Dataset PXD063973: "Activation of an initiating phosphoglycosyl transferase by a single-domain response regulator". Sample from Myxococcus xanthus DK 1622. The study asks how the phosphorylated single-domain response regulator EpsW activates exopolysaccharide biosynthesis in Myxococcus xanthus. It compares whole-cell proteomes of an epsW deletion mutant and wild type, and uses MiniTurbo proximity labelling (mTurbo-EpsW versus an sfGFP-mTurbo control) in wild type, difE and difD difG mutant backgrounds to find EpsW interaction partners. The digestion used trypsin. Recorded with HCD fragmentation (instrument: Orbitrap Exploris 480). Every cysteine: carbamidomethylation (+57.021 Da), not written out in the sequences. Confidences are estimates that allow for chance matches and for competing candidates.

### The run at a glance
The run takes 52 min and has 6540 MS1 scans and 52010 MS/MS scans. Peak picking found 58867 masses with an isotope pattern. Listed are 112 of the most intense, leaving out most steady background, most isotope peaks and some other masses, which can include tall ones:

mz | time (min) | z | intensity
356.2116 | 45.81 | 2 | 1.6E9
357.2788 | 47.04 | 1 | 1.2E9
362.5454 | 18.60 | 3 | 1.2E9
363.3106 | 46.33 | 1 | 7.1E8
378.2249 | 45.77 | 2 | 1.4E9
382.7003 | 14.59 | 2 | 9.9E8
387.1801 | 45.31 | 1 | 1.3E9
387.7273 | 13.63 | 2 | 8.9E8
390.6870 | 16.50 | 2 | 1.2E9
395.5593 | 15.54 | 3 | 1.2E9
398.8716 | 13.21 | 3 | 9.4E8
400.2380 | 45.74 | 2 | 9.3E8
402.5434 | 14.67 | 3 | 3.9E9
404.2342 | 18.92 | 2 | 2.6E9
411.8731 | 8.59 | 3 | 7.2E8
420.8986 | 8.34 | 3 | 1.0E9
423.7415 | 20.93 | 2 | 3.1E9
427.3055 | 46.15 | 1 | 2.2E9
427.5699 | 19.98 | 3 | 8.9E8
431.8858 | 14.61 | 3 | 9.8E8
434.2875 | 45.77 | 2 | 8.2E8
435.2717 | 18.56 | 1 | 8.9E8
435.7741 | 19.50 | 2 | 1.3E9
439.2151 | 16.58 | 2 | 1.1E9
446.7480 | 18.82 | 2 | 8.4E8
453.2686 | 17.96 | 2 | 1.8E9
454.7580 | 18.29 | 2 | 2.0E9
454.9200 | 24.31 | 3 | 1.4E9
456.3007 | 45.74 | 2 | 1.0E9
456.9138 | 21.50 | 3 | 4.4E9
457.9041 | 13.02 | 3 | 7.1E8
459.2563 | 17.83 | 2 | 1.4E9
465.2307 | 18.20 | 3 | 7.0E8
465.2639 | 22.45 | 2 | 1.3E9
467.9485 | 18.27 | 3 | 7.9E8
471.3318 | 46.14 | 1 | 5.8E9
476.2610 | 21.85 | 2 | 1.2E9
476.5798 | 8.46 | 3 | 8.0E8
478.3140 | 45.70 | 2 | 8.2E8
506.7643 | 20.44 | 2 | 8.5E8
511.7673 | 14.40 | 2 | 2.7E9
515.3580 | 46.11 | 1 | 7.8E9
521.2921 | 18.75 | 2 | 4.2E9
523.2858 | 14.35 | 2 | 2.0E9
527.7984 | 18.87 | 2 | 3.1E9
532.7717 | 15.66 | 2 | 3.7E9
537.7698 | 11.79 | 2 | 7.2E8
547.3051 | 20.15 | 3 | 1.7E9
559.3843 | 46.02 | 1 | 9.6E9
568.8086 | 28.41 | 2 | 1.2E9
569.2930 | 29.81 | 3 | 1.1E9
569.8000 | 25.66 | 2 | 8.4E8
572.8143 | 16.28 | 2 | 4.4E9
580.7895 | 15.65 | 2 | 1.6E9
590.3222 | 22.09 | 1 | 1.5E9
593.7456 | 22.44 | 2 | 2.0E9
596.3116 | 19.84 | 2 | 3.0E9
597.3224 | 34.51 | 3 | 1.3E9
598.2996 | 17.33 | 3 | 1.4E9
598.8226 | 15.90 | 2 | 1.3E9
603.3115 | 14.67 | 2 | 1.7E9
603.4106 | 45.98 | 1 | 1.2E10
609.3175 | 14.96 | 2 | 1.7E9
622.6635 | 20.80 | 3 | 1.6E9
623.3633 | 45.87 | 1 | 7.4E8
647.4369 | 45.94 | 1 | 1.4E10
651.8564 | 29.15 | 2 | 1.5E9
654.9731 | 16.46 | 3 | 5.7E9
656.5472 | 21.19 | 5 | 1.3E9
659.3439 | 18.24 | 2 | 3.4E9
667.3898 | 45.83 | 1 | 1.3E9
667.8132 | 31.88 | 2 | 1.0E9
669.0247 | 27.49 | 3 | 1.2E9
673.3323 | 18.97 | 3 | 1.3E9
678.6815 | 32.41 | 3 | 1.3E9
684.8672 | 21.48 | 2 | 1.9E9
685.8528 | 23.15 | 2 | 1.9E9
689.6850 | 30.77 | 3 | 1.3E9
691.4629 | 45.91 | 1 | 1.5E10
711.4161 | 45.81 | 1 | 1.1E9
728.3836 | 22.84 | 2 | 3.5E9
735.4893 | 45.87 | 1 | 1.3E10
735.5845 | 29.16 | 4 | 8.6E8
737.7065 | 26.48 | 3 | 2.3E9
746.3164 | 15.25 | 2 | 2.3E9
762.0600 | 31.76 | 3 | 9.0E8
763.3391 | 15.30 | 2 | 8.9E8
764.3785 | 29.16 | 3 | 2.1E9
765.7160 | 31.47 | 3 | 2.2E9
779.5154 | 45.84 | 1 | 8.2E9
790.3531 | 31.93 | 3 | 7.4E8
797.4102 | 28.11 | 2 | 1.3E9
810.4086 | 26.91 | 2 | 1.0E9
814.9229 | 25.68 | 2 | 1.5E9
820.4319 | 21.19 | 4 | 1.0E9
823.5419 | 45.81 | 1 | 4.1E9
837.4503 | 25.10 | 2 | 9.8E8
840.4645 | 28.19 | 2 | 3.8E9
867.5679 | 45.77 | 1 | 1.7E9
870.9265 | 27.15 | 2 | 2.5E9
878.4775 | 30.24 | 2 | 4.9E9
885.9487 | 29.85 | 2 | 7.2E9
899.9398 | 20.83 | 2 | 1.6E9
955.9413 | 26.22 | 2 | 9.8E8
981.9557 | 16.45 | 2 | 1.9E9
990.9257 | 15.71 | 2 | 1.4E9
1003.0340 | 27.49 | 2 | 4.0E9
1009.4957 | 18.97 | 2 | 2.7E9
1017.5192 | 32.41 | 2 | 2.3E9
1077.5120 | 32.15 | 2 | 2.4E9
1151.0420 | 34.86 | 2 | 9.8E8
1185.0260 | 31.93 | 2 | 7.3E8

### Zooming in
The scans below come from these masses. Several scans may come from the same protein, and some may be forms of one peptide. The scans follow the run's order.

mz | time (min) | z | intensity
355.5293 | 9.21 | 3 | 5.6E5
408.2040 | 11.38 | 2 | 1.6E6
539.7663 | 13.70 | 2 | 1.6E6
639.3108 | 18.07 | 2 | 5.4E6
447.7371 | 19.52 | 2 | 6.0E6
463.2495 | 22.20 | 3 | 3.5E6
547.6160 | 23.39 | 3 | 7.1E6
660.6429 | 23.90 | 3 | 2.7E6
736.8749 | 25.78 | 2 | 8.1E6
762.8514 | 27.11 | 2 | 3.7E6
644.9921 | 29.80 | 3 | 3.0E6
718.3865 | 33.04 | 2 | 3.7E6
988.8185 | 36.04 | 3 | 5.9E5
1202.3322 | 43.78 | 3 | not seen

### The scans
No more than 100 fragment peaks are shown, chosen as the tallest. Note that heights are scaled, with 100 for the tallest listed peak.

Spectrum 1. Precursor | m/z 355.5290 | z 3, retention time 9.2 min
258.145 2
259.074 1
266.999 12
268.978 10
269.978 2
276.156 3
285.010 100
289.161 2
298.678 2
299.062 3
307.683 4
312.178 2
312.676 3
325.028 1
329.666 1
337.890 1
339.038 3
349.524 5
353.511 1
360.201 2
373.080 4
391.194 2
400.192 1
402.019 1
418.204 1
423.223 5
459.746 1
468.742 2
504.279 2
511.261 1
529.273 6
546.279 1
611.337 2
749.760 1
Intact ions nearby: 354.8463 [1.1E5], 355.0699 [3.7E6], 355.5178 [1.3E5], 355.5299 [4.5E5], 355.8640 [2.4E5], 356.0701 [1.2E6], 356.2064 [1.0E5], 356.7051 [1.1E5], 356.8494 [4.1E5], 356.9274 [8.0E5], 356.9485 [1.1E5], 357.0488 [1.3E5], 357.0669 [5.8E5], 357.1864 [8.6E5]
Top hit: ERDKIFEK
Chance of being right: 80%
Alternative assignments: n/a
Fragment matches: y2+ at 276.156, y3+ at 423.223, b4+ at 529.273, b7++ at 459.746, y2-H2O+ at 258.145, b4-H2O+ at 511.261, b5-H2O++ at 312.676, prec-H2O+++ at 349.524

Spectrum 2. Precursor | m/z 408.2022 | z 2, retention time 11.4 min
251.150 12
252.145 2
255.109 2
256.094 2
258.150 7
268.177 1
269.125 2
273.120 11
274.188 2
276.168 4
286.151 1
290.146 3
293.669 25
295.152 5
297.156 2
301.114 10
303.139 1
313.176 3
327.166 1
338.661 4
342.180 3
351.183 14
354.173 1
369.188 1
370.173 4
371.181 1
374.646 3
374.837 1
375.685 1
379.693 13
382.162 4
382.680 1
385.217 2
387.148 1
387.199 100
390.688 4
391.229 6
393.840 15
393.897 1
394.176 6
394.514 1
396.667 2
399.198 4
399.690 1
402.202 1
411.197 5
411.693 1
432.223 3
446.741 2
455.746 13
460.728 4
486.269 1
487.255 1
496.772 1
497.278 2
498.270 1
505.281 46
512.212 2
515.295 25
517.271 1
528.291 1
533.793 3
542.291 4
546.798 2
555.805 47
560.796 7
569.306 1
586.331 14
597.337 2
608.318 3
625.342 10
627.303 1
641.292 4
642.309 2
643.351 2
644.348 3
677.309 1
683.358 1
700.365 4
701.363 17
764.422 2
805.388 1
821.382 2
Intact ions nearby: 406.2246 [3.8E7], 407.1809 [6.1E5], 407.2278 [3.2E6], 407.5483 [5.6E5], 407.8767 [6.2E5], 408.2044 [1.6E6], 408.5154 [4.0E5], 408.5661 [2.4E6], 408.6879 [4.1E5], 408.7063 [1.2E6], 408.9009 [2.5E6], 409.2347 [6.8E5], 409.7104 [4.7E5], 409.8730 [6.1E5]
Top hit: QGDKPDR
Chance of being right: 90%
Alternative assignments: n/a
Fragment matches: y2+ at 290.146, y3+ at 387.199, y4+ at 515.295, y4++ at 258.150, b3+ at 301.114, b6+ at 641.292, y3-H2O+ at 369.188, y3-NH3+ at 370.173, y4-H2O+ at 497.278, y4-NH3+ at 498.270, b4-H2O+ at 411.197, a3+ at 273.120, prec-H2O++ at 399.198, prec-NH3++ at 399.690

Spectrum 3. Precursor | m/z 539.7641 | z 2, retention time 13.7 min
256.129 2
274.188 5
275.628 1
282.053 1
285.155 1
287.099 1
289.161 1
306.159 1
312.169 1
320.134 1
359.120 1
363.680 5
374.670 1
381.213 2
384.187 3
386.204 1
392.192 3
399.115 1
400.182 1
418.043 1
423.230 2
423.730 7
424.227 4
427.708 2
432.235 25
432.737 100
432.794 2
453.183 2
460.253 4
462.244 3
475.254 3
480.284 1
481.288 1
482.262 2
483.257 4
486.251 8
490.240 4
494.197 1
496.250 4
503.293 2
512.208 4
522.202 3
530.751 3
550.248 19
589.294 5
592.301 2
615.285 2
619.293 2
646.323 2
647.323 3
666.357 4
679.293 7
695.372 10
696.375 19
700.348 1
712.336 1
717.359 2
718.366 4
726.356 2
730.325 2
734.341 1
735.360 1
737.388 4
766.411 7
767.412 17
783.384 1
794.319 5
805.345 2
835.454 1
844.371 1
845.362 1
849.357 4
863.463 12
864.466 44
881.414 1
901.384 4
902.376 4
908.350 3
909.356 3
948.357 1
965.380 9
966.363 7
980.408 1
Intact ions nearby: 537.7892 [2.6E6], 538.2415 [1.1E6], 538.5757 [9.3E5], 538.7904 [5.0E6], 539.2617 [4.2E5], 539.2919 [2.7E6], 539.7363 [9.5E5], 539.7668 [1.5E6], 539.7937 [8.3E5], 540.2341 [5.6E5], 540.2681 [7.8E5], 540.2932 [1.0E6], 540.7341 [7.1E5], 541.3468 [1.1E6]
Top hit: [Gln->pyro-Glu]-QLAGHEGEVR
Chance of being right: 90%
Alternative assignments: n/a
Fragment matches: y2+ at 274.188, y4+ at 460.253, y5+ at 589.294, y6+ at 726.356, y6++ at 363.680, y7+ at 783.384, y7++ at 392.192, y8++ at 427.708, b5+ at 490.240, b6+ at 619.293, b8+ at 805.345, y3-NH3+ at 386.204, y9-H2O++ at 475.254, a5+ at 462.244
Probable second peptide in the scan: LGNDEPM[Oxidation]MR (2+), giving b3+ at 285.155, y2+ at 306.159, b4+ at 400.182, y4+ at 550.248, y5+ at 679.293, y6+ at 794.319, y8+ at 965.380

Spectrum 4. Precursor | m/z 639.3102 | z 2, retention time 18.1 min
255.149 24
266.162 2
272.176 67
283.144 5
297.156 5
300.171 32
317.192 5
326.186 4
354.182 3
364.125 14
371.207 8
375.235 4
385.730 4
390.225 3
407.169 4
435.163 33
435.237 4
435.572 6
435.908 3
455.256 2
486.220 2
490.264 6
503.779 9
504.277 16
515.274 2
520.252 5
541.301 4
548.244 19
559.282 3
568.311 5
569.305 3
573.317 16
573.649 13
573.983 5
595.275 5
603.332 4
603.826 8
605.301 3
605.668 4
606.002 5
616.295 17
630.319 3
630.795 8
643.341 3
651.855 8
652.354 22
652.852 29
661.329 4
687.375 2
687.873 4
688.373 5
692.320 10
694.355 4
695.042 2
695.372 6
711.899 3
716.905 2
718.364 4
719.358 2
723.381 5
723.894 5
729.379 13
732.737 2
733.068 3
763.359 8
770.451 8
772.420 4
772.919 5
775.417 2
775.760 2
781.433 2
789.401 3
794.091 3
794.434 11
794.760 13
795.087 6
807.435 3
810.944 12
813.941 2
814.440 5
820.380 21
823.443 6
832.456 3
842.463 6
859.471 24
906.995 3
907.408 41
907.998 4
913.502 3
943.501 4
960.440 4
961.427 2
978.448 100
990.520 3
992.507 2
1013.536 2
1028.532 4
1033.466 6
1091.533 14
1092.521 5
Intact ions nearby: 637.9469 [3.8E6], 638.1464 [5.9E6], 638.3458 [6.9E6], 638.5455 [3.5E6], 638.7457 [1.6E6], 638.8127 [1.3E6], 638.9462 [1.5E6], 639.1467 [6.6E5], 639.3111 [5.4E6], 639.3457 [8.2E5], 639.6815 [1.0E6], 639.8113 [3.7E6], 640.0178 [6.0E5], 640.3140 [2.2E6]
Top hit: WLASGASDDTVR
Chance of being right: 99%
Alternative assignments: n/a
Fragment matches: y3+ at 375.235, y4+ at 490.264, y6+ at 692.320, y7+ at 763.359, y8+ at 820.380, y9+ at 907.408, y10+ at 978.448, y11+ at 1091.533, b2+ at 300.171, b3+ at 371.207, y10-H2O+ at 960.440, y10-NH3+ at 961.427, a2+ at 272.176, prec-NH3++ at 630.795

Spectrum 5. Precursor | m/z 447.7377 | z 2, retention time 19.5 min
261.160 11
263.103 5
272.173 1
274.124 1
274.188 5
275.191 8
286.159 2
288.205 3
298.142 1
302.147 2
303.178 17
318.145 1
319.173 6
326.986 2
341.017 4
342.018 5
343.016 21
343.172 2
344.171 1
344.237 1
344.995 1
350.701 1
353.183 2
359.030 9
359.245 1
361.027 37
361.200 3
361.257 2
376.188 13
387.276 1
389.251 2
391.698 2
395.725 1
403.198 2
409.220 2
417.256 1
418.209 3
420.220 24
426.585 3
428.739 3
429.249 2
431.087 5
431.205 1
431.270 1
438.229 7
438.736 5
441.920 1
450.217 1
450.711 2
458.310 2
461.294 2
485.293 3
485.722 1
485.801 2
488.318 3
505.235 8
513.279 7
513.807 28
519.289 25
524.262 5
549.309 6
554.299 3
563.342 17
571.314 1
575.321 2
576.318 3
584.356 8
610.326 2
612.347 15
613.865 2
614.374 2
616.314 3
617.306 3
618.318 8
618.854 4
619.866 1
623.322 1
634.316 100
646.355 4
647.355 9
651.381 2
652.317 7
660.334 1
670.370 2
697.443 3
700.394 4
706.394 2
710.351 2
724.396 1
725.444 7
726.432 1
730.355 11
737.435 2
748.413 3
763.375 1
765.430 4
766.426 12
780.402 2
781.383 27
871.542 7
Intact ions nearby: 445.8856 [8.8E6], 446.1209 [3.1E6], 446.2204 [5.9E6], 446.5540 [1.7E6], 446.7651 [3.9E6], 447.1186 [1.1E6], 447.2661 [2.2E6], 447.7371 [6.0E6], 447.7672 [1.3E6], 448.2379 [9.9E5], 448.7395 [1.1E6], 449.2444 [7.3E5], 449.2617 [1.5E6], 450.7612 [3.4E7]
Top hit: LFDVTSGR
Chance of being right: 99%
Alternative assignments: n/a
Fragment matches: y3+ at 319.173, y4+ at 420.220, y5+ at 519.289, y6+ at 634.316, y7+ at 781.383, b2+ at 261.160, b3+ at 376.188, y3-NH3+ at 302.147, y4-NH3+ at 403.198, y7-H2O+ at 763.375, prec-H2O++ at 438.736
Probable second peptide in the scan: RGEIGVILSDQR (3+), giving y2+ at 303.178, b3+ at 343.172, y4+ at 505.235, b5+ at 513.279, b6+ at 612.347, y5+ at 618.318

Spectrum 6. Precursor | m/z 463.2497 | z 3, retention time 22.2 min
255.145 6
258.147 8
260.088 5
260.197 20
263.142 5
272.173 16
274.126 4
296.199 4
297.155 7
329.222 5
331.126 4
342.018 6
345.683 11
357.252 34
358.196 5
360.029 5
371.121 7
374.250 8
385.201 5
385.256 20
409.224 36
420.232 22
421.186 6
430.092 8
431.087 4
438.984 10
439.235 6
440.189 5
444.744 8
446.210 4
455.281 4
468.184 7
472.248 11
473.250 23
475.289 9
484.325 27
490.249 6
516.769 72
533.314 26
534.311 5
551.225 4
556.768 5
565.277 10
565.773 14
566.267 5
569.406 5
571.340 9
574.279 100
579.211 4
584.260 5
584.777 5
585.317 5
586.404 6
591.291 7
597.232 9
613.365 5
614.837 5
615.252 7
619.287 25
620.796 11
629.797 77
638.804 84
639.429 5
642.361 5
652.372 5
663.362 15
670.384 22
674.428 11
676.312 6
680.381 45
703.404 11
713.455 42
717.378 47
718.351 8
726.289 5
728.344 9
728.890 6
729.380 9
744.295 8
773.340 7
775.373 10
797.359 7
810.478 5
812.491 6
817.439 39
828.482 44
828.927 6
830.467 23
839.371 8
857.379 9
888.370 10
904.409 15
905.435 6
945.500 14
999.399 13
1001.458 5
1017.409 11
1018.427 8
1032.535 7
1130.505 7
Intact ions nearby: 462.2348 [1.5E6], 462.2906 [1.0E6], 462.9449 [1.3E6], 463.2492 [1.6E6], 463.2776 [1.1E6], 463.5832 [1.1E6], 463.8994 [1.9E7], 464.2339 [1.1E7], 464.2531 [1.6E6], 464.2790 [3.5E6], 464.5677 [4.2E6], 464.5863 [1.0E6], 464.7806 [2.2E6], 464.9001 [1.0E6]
Top hit: no reliable match
Seems to contain ions of: IEDSGAHFLCIK (3+), giving y2+ at 260.197, y4+ at 533.314, y5+ at 680.381, y6+ at 817.439, b8+ at 857.379, y8+ at 945.500, y9+ at 1032.535

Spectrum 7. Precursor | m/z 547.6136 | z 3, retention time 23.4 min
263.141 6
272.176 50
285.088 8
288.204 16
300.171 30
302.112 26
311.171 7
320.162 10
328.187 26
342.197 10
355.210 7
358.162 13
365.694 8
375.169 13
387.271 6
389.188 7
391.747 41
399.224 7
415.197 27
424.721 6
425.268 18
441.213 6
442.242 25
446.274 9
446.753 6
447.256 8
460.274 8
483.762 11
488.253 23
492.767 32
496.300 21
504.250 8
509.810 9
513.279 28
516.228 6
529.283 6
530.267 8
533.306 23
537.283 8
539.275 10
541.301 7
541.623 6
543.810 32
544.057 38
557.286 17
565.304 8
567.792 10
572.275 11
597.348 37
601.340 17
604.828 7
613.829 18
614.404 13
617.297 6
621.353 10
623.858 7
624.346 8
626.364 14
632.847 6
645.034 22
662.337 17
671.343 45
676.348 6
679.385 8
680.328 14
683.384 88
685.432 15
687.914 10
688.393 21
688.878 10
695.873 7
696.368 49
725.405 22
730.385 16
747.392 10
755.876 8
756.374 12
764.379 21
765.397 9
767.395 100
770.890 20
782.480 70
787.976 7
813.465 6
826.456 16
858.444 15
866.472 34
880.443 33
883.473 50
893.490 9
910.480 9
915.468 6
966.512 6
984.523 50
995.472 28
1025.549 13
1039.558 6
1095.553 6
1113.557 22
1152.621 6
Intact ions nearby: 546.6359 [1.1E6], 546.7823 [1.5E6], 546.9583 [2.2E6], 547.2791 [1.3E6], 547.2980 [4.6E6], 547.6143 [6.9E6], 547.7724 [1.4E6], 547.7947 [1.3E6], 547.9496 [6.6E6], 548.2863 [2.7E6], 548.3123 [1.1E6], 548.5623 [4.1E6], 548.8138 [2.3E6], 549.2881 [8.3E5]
Top hit: IWDLETGTQTAHIR
Chance of being right: 90%
Alternative assignments: n/a
Fragment matches: y2+ at 288.204, y4+ at 496.300, y5+ at 597.348, y6+ at 725.405, y7+ at 826.456, y8+ at 883.473, y8++ at 442.242, y9+ at 984.523, y9++ at 492.767, y10+ at 1113.557, y10++ at 557.286, y11++ at 613.829, y12++ at 671.343, y13++ at 764.379, b2+ at 300.171, b3+ at 415.197, y9-H2O+ at 966.512, y9-H2O++ at 483.762, y10-H2O+ at 1095.553, y11-H2O++ at 604.828, y12-H2O++ at 662.337, y13-NH3++ at 755.876, a2+ at 272.176, DLE internal at 358.162, y13-NH3++ M+1 at 756.374
Probable second peptide in the scan: VDLSDFEAAK (2+), giving b3+ at 328.187, y6+ at 680.328, y8+ at 880.443, y9+ at 995.472

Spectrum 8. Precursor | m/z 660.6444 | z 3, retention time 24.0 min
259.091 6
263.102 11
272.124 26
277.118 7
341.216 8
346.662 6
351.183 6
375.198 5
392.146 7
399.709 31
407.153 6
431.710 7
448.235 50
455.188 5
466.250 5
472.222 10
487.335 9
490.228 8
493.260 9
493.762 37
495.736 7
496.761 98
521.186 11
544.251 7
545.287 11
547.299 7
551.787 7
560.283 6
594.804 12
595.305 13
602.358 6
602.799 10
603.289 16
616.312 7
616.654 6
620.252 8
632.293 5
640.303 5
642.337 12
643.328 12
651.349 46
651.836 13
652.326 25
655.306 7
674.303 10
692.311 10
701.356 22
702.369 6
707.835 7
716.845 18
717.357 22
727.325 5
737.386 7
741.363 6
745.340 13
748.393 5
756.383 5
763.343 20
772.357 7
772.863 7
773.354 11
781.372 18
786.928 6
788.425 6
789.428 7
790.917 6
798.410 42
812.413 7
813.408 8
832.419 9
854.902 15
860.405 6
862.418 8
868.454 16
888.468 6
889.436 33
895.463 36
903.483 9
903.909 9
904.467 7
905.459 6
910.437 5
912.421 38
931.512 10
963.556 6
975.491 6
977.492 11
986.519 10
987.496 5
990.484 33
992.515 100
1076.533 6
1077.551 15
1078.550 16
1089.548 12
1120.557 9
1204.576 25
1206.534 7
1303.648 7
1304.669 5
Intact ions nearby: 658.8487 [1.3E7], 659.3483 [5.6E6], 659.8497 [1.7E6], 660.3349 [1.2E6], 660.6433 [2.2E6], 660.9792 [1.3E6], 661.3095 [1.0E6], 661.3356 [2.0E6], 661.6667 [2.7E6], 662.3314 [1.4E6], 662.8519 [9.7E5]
Top hit: GVDFEEVDVTGDDDLRAK
Chance of being right: 99%
Alternative assignments: n/a
Fragment matches: y4+ at 487.335, y5+ at 602.358, y7+ at 832.419, y8+ at 889.436, y9+ at 990.484, y10+ at 1089.548, y10++ at 545.287, y11+ at 1204.576, y11++ at 602.799, y12+ at 1303.648, y12++ at 652.326, y13++ at 716.845, y14++ at 781.372, y15++ at 854.902, y16++ at 912.421, b3+ at 272.124, y12-H2O++ at 643.328, y13-H2O++ at 707.835, y14-H2O++ at 772.357, y14-NH3++ at 772.863, y16-NH3++ at 903.909, DFE internal at 392.146, DFEE internal at 521.186

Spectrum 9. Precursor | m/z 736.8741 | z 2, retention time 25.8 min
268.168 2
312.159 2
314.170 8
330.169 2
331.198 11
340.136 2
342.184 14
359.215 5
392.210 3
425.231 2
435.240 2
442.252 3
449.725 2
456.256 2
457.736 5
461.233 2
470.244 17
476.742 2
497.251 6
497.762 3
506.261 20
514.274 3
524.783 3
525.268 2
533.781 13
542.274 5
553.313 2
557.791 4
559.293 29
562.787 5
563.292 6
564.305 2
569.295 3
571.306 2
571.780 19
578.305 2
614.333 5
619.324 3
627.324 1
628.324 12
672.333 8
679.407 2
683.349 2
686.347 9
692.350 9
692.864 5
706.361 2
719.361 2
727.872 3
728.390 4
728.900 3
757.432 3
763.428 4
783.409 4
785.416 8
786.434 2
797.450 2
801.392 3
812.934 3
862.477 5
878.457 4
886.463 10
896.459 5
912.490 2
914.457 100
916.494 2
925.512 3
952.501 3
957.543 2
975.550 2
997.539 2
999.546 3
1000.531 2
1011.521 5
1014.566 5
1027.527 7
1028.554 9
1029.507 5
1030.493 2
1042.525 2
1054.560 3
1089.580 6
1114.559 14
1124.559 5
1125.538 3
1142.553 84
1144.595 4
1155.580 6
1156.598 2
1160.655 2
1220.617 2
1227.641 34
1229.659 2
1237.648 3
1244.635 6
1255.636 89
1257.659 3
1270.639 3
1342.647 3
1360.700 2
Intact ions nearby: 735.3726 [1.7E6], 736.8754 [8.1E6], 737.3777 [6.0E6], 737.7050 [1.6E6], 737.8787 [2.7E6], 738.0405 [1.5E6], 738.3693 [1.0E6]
Top hit: LDTEGRLEPMLQA
Chance of being right: 99%
Alternative assignments: n/a
Fragment matches: y3+ at 331.198, y5+ at 559.293, y11+ at 1244.635, b3+ at 330.169, b6+ at 672.333, b7+ at 785.416, b8+ at 914.457, b8++ at 457.736, b9+ at 1011.521, b9++ at 506.261, b10+ at 1142.553, b10++ at 571.780, b11+ at 1255.636, b11++ at 628.324, b12++ at 692.350, y3-NH3+ at 314.170, y7-H2O+ at 783.409, y10-H2O++ at 563.292, y12-NH3+ at 1342.647, b3-H2O+ at 312.159, b8-H2O+ at 896.459, b9-H2O++ at 497.251, b10-NH3+ at 1125.538, b11-H2O++ at 619.324, b12-H2O++ at 683.349, a8+ at 886.463, a10+ at 1114.559, a11+ at 1227.641, prec-H2O++ at 727.872, PML internal at 342.184, EGRL internal at 456.256, PMLQ internal at 470.244

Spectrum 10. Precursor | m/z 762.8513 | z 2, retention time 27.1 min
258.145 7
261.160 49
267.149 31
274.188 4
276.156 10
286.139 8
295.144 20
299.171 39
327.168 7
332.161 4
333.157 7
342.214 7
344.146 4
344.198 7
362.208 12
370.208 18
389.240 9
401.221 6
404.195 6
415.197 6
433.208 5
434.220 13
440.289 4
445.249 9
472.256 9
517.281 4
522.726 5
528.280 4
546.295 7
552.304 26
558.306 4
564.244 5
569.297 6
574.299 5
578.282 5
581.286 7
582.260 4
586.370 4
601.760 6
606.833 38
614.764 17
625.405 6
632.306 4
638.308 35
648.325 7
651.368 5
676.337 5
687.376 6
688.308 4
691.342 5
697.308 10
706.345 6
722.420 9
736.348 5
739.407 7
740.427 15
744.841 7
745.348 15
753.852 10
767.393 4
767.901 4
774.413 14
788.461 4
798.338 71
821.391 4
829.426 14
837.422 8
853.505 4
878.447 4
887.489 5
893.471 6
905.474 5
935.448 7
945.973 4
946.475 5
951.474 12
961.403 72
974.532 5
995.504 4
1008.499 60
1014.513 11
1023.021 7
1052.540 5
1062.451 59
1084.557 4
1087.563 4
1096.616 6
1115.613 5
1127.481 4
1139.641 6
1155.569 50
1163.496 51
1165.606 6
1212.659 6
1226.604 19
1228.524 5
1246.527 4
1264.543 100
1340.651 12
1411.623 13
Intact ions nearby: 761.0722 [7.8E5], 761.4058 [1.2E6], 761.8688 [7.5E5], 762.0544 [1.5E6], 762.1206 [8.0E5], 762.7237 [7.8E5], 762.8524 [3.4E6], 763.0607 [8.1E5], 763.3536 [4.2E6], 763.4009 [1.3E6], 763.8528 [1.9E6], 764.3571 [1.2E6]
Top hit: IFTTTYCGFCVR
Chance of being right: 99%
Alternative assignments: n/a
Fragment matches: y2+ at 274.188, y3+ at 434.220, y4+ at 581.286, y5+ at 638.308, y6+ at 798.338, y7+ at 961.403, y8+ at 1062.451, y9+ at 1163.496, y9++ at 582.260, y10+ at 1264.543, y11+ at 1411.623, b2+ at 261.160, b3+ at 362.208, y8-H2O++ at 522.726, y10-H2O+ at 1246.527, y11-H2O++ at 697.308, b3-H2O+ at 344.198, b4-H2O+ at 445.249, b5-H2O+ at 546.295, prec-H2O++ at 753.852

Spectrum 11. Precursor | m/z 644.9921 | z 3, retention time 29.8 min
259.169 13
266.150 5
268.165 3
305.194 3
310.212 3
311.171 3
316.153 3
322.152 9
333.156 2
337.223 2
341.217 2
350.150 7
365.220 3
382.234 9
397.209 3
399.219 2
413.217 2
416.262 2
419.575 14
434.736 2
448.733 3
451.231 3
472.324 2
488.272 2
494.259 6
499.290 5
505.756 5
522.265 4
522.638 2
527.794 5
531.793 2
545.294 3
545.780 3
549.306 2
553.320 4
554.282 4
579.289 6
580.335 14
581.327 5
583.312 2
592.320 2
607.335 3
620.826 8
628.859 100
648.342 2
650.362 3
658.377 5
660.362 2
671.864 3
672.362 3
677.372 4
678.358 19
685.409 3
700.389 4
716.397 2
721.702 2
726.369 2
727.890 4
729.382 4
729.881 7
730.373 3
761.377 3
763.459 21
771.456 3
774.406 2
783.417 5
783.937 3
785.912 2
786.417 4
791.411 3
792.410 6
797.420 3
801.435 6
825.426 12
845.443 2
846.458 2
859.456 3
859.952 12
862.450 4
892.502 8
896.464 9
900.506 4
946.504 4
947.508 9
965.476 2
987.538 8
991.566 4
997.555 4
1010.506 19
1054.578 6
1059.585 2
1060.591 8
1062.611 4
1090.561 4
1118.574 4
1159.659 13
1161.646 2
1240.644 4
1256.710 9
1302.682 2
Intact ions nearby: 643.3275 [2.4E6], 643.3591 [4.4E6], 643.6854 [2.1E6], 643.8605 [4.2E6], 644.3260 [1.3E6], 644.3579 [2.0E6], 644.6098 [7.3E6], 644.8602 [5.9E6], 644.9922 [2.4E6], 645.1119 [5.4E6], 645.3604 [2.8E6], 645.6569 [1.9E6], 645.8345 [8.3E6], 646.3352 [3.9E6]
Top hit: YWETLGEGPVTFHLQR
Chance of being right: 99%
Alternative assignments: n/a
Fragment matches: y3+ at 416.262, y4+ at 553.320, y5+ at 700.389, y6+ at 801.435, y7+ at 900.506, y8+ at 997.555, y9+ at 1054.578, y9++ at 527.794, y10++ at 592.320, y11+ at 1240.644, y11++ at 620.826, y12++ at 677.372, y13++ at 727.890, y14++ at 792.410, b2+ at 350.150, y10-H2O++ at 583.312, a2+ at 322.152
Probable second peptide in the scan: ALHEAGVFANPVIPPAVEPGHALIR (4+), giving b4+ at 451.231, y4+ at 472.324, b5+ at 522.265, b6+ at 579.289, b7+ at 678.358, y7+ at 763.459, b8+ at 825.426, y8+ at 892.502, b9+ at 896.464, y9+ at 991.566, b10+ at 1010.506, y10+ at 1062.611, y11+ at 1159.659, y12+ at 1256.710

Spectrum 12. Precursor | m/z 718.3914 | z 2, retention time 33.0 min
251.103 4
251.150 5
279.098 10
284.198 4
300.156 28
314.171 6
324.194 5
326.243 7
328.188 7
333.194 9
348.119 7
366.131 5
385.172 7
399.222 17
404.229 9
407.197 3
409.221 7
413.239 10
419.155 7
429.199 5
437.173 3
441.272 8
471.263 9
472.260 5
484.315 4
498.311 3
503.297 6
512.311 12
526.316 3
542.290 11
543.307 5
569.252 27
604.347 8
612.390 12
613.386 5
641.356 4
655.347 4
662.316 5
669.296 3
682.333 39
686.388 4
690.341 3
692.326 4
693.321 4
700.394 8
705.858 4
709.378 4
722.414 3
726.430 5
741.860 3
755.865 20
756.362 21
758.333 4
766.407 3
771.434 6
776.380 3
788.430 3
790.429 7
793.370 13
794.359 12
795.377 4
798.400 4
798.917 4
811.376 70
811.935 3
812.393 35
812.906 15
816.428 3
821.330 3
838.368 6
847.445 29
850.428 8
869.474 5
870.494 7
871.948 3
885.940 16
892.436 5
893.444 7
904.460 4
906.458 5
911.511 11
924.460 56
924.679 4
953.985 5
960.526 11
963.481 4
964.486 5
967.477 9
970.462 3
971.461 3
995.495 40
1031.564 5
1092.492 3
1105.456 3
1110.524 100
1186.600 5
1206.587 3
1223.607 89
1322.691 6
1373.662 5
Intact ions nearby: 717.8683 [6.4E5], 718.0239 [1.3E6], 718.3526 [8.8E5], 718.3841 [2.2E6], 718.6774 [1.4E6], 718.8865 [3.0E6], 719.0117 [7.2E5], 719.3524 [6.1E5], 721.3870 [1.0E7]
Top hit: LVIDALELCYAR
Chance of being right: 90%
Alternative assignments: n/a
Fragment matches: y3+ at 409.221, y4+ at 569.252, y5+ at 682.333, y6+ at 811.376, y7+ at 924.460, y8+ at 995.495, y9+ at 1110.524, y10+ at 1223.607, y11+ at 1322.691, b3+ at 326.243, b4+ at 441.272, b5+ at 512.311, y6-H2O+ at 793.370, y6-NH3+ at 794.359, y7-H2O+ at 906.458, y10-NH3+ at 1206.587, a5+ at 484.315, prec-H2O++ at 709.378, IDA internal at 300.156, ALE internal at 314.171, VID internal at 328.188, VIDA internal at 399.222, IDAL internal at 413.239, DALE internal at 429.199

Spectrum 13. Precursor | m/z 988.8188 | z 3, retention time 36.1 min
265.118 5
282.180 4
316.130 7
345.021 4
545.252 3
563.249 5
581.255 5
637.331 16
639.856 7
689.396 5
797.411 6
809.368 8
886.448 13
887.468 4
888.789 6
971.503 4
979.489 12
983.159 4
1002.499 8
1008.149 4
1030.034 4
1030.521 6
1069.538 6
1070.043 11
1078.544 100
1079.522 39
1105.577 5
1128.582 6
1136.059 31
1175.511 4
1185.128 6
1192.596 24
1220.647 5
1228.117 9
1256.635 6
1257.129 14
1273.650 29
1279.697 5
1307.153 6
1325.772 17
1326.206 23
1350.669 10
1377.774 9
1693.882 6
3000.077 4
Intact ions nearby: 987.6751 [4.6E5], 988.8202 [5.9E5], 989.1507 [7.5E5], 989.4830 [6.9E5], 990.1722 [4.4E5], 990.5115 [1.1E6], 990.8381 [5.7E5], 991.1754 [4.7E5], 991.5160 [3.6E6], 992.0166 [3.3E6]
Top hit: YTSTGALDPTWGTGGAVVLDLVGDDDRGR
Chance of being right: 90%
Alternative assignments: n/a
Fragment matches: y9+ at 1002.499, y18++ at 886.448, y19++ at 979.489, y21++ at 1078.544, y22++ at 1136.059, y23++ at 1192.596, y24++ at 1228.117, y25++ at 1256.635, y26++ at 1307.153, y27++ at 1350.669, b2+ at 265.118, b6+ at 581.255, b8+ at 809.368, y21-H2O++ at 1069.538, y21-NH3++ at 1070.043, b6-H2O+ at 563.249, y25++ M+1 at 1257.129

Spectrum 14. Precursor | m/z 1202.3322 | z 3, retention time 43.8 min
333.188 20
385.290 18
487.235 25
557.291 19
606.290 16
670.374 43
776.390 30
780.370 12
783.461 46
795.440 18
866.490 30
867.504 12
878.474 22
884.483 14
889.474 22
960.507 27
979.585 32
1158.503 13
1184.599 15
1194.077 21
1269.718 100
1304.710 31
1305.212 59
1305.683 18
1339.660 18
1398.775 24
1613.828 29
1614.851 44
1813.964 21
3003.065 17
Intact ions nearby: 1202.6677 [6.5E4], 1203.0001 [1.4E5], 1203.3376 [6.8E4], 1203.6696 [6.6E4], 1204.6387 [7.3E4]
Top hit: ASGELVLITLPTGAQQVLTVSQEPVIALGLSADGTR
Chance of being right: 90%
Alternative assignments: n/a
Fragment matches: y3+ at 333.188, y6+ at 606.290, y8+ at 776.390, y9+ at 889.474, y10+ at 960.507, y13+ at 1269.718, y14+ at 1398.775, y16+ at 1613.828, y18+ at 1813.964, y26++ at 1304.710, b6+ at 557.291, b7+ at 670.374, b8+ at 783.461, b9-H2O+ at 866.490, b10-H2O+ at 979.585, y26++ M+1 at 1305.212

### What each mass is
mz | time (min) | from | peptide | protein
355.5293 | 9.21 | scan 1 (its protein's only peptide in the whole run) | ERDKIFEK (uncertain) | Iron-sulfur cluster assembly accessory protein (A0A4Y6CZA2), if the peptide is right (rests on one peptide)
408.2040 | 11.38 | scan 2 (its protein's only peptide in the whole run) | QGDKPDR | TadE-like domain-containing protein (Q1DD67) (rests on one peptide)
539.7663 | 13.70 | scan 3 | [Gln->pyro-Glu]-QLAGHEGEVR | WD domain G-beta repeat protein (Q1DBR3)
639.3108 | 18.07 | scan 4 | WLASGASDDTVR | WD domain G-beta repeat protein (Q1DBR3)
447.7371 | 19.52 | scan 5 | LFDVTSGR | WD domain G-beta repeat protein (Q1DBR3)
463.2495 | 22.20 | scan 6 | unknown | -
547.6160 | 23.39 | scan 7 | IWDLETGTQTAHIR | WD domain G-beta repeat protein (Q1DBR3)
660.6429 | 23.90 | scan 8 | GVDFEEVDVTGDDDLRAK | Glutaredoxin (Q1D2S0)
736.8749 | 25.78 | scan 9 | LDTEGRLEPMLQA | Glutaredoxin (Q1D2S0)
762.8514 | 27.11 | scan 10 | IFTTTYCGFCVR | Glutaredoxin (Q1D2S0)
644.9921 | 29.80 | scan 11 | YWETLGEGPVTFHLQR | WD domain G-beta repeat protein (Q1DBR3)
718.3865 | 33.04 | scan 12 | LVIDALELCYAR | HTH OST-type domain-containing protein (Q1DGB0)
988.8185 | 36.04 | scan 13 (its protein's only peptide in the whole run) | YTSTGALDPTWGTGGAVVLDLVGDDDRGR | Conserved domain protein (Q1D2E4) (rests on one peptide)
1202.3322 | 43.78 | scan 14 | ASGELVLITLPTGAQQVLTVSQEPVIALGLSADGTR | WD domain G-beta repeat protein (Q1DBR3)

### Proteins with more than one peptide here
- Scans 3, 4, 5, 7, 11 and 14: 6 peptides of WD domain G-beta repeat protein (MXAN_1658, Q1DBR3). These scans cover residues 159-168, 232-239, 262-287, 617-652 and 729-744 of its 786 residues.
- Scans 8, 9 and 10: 3 peptides of Glutaredoxin (MXAN_4896, Q1D2S0). These scans cover residues 6-17, 26-43 and 73-85 of its 85 residues.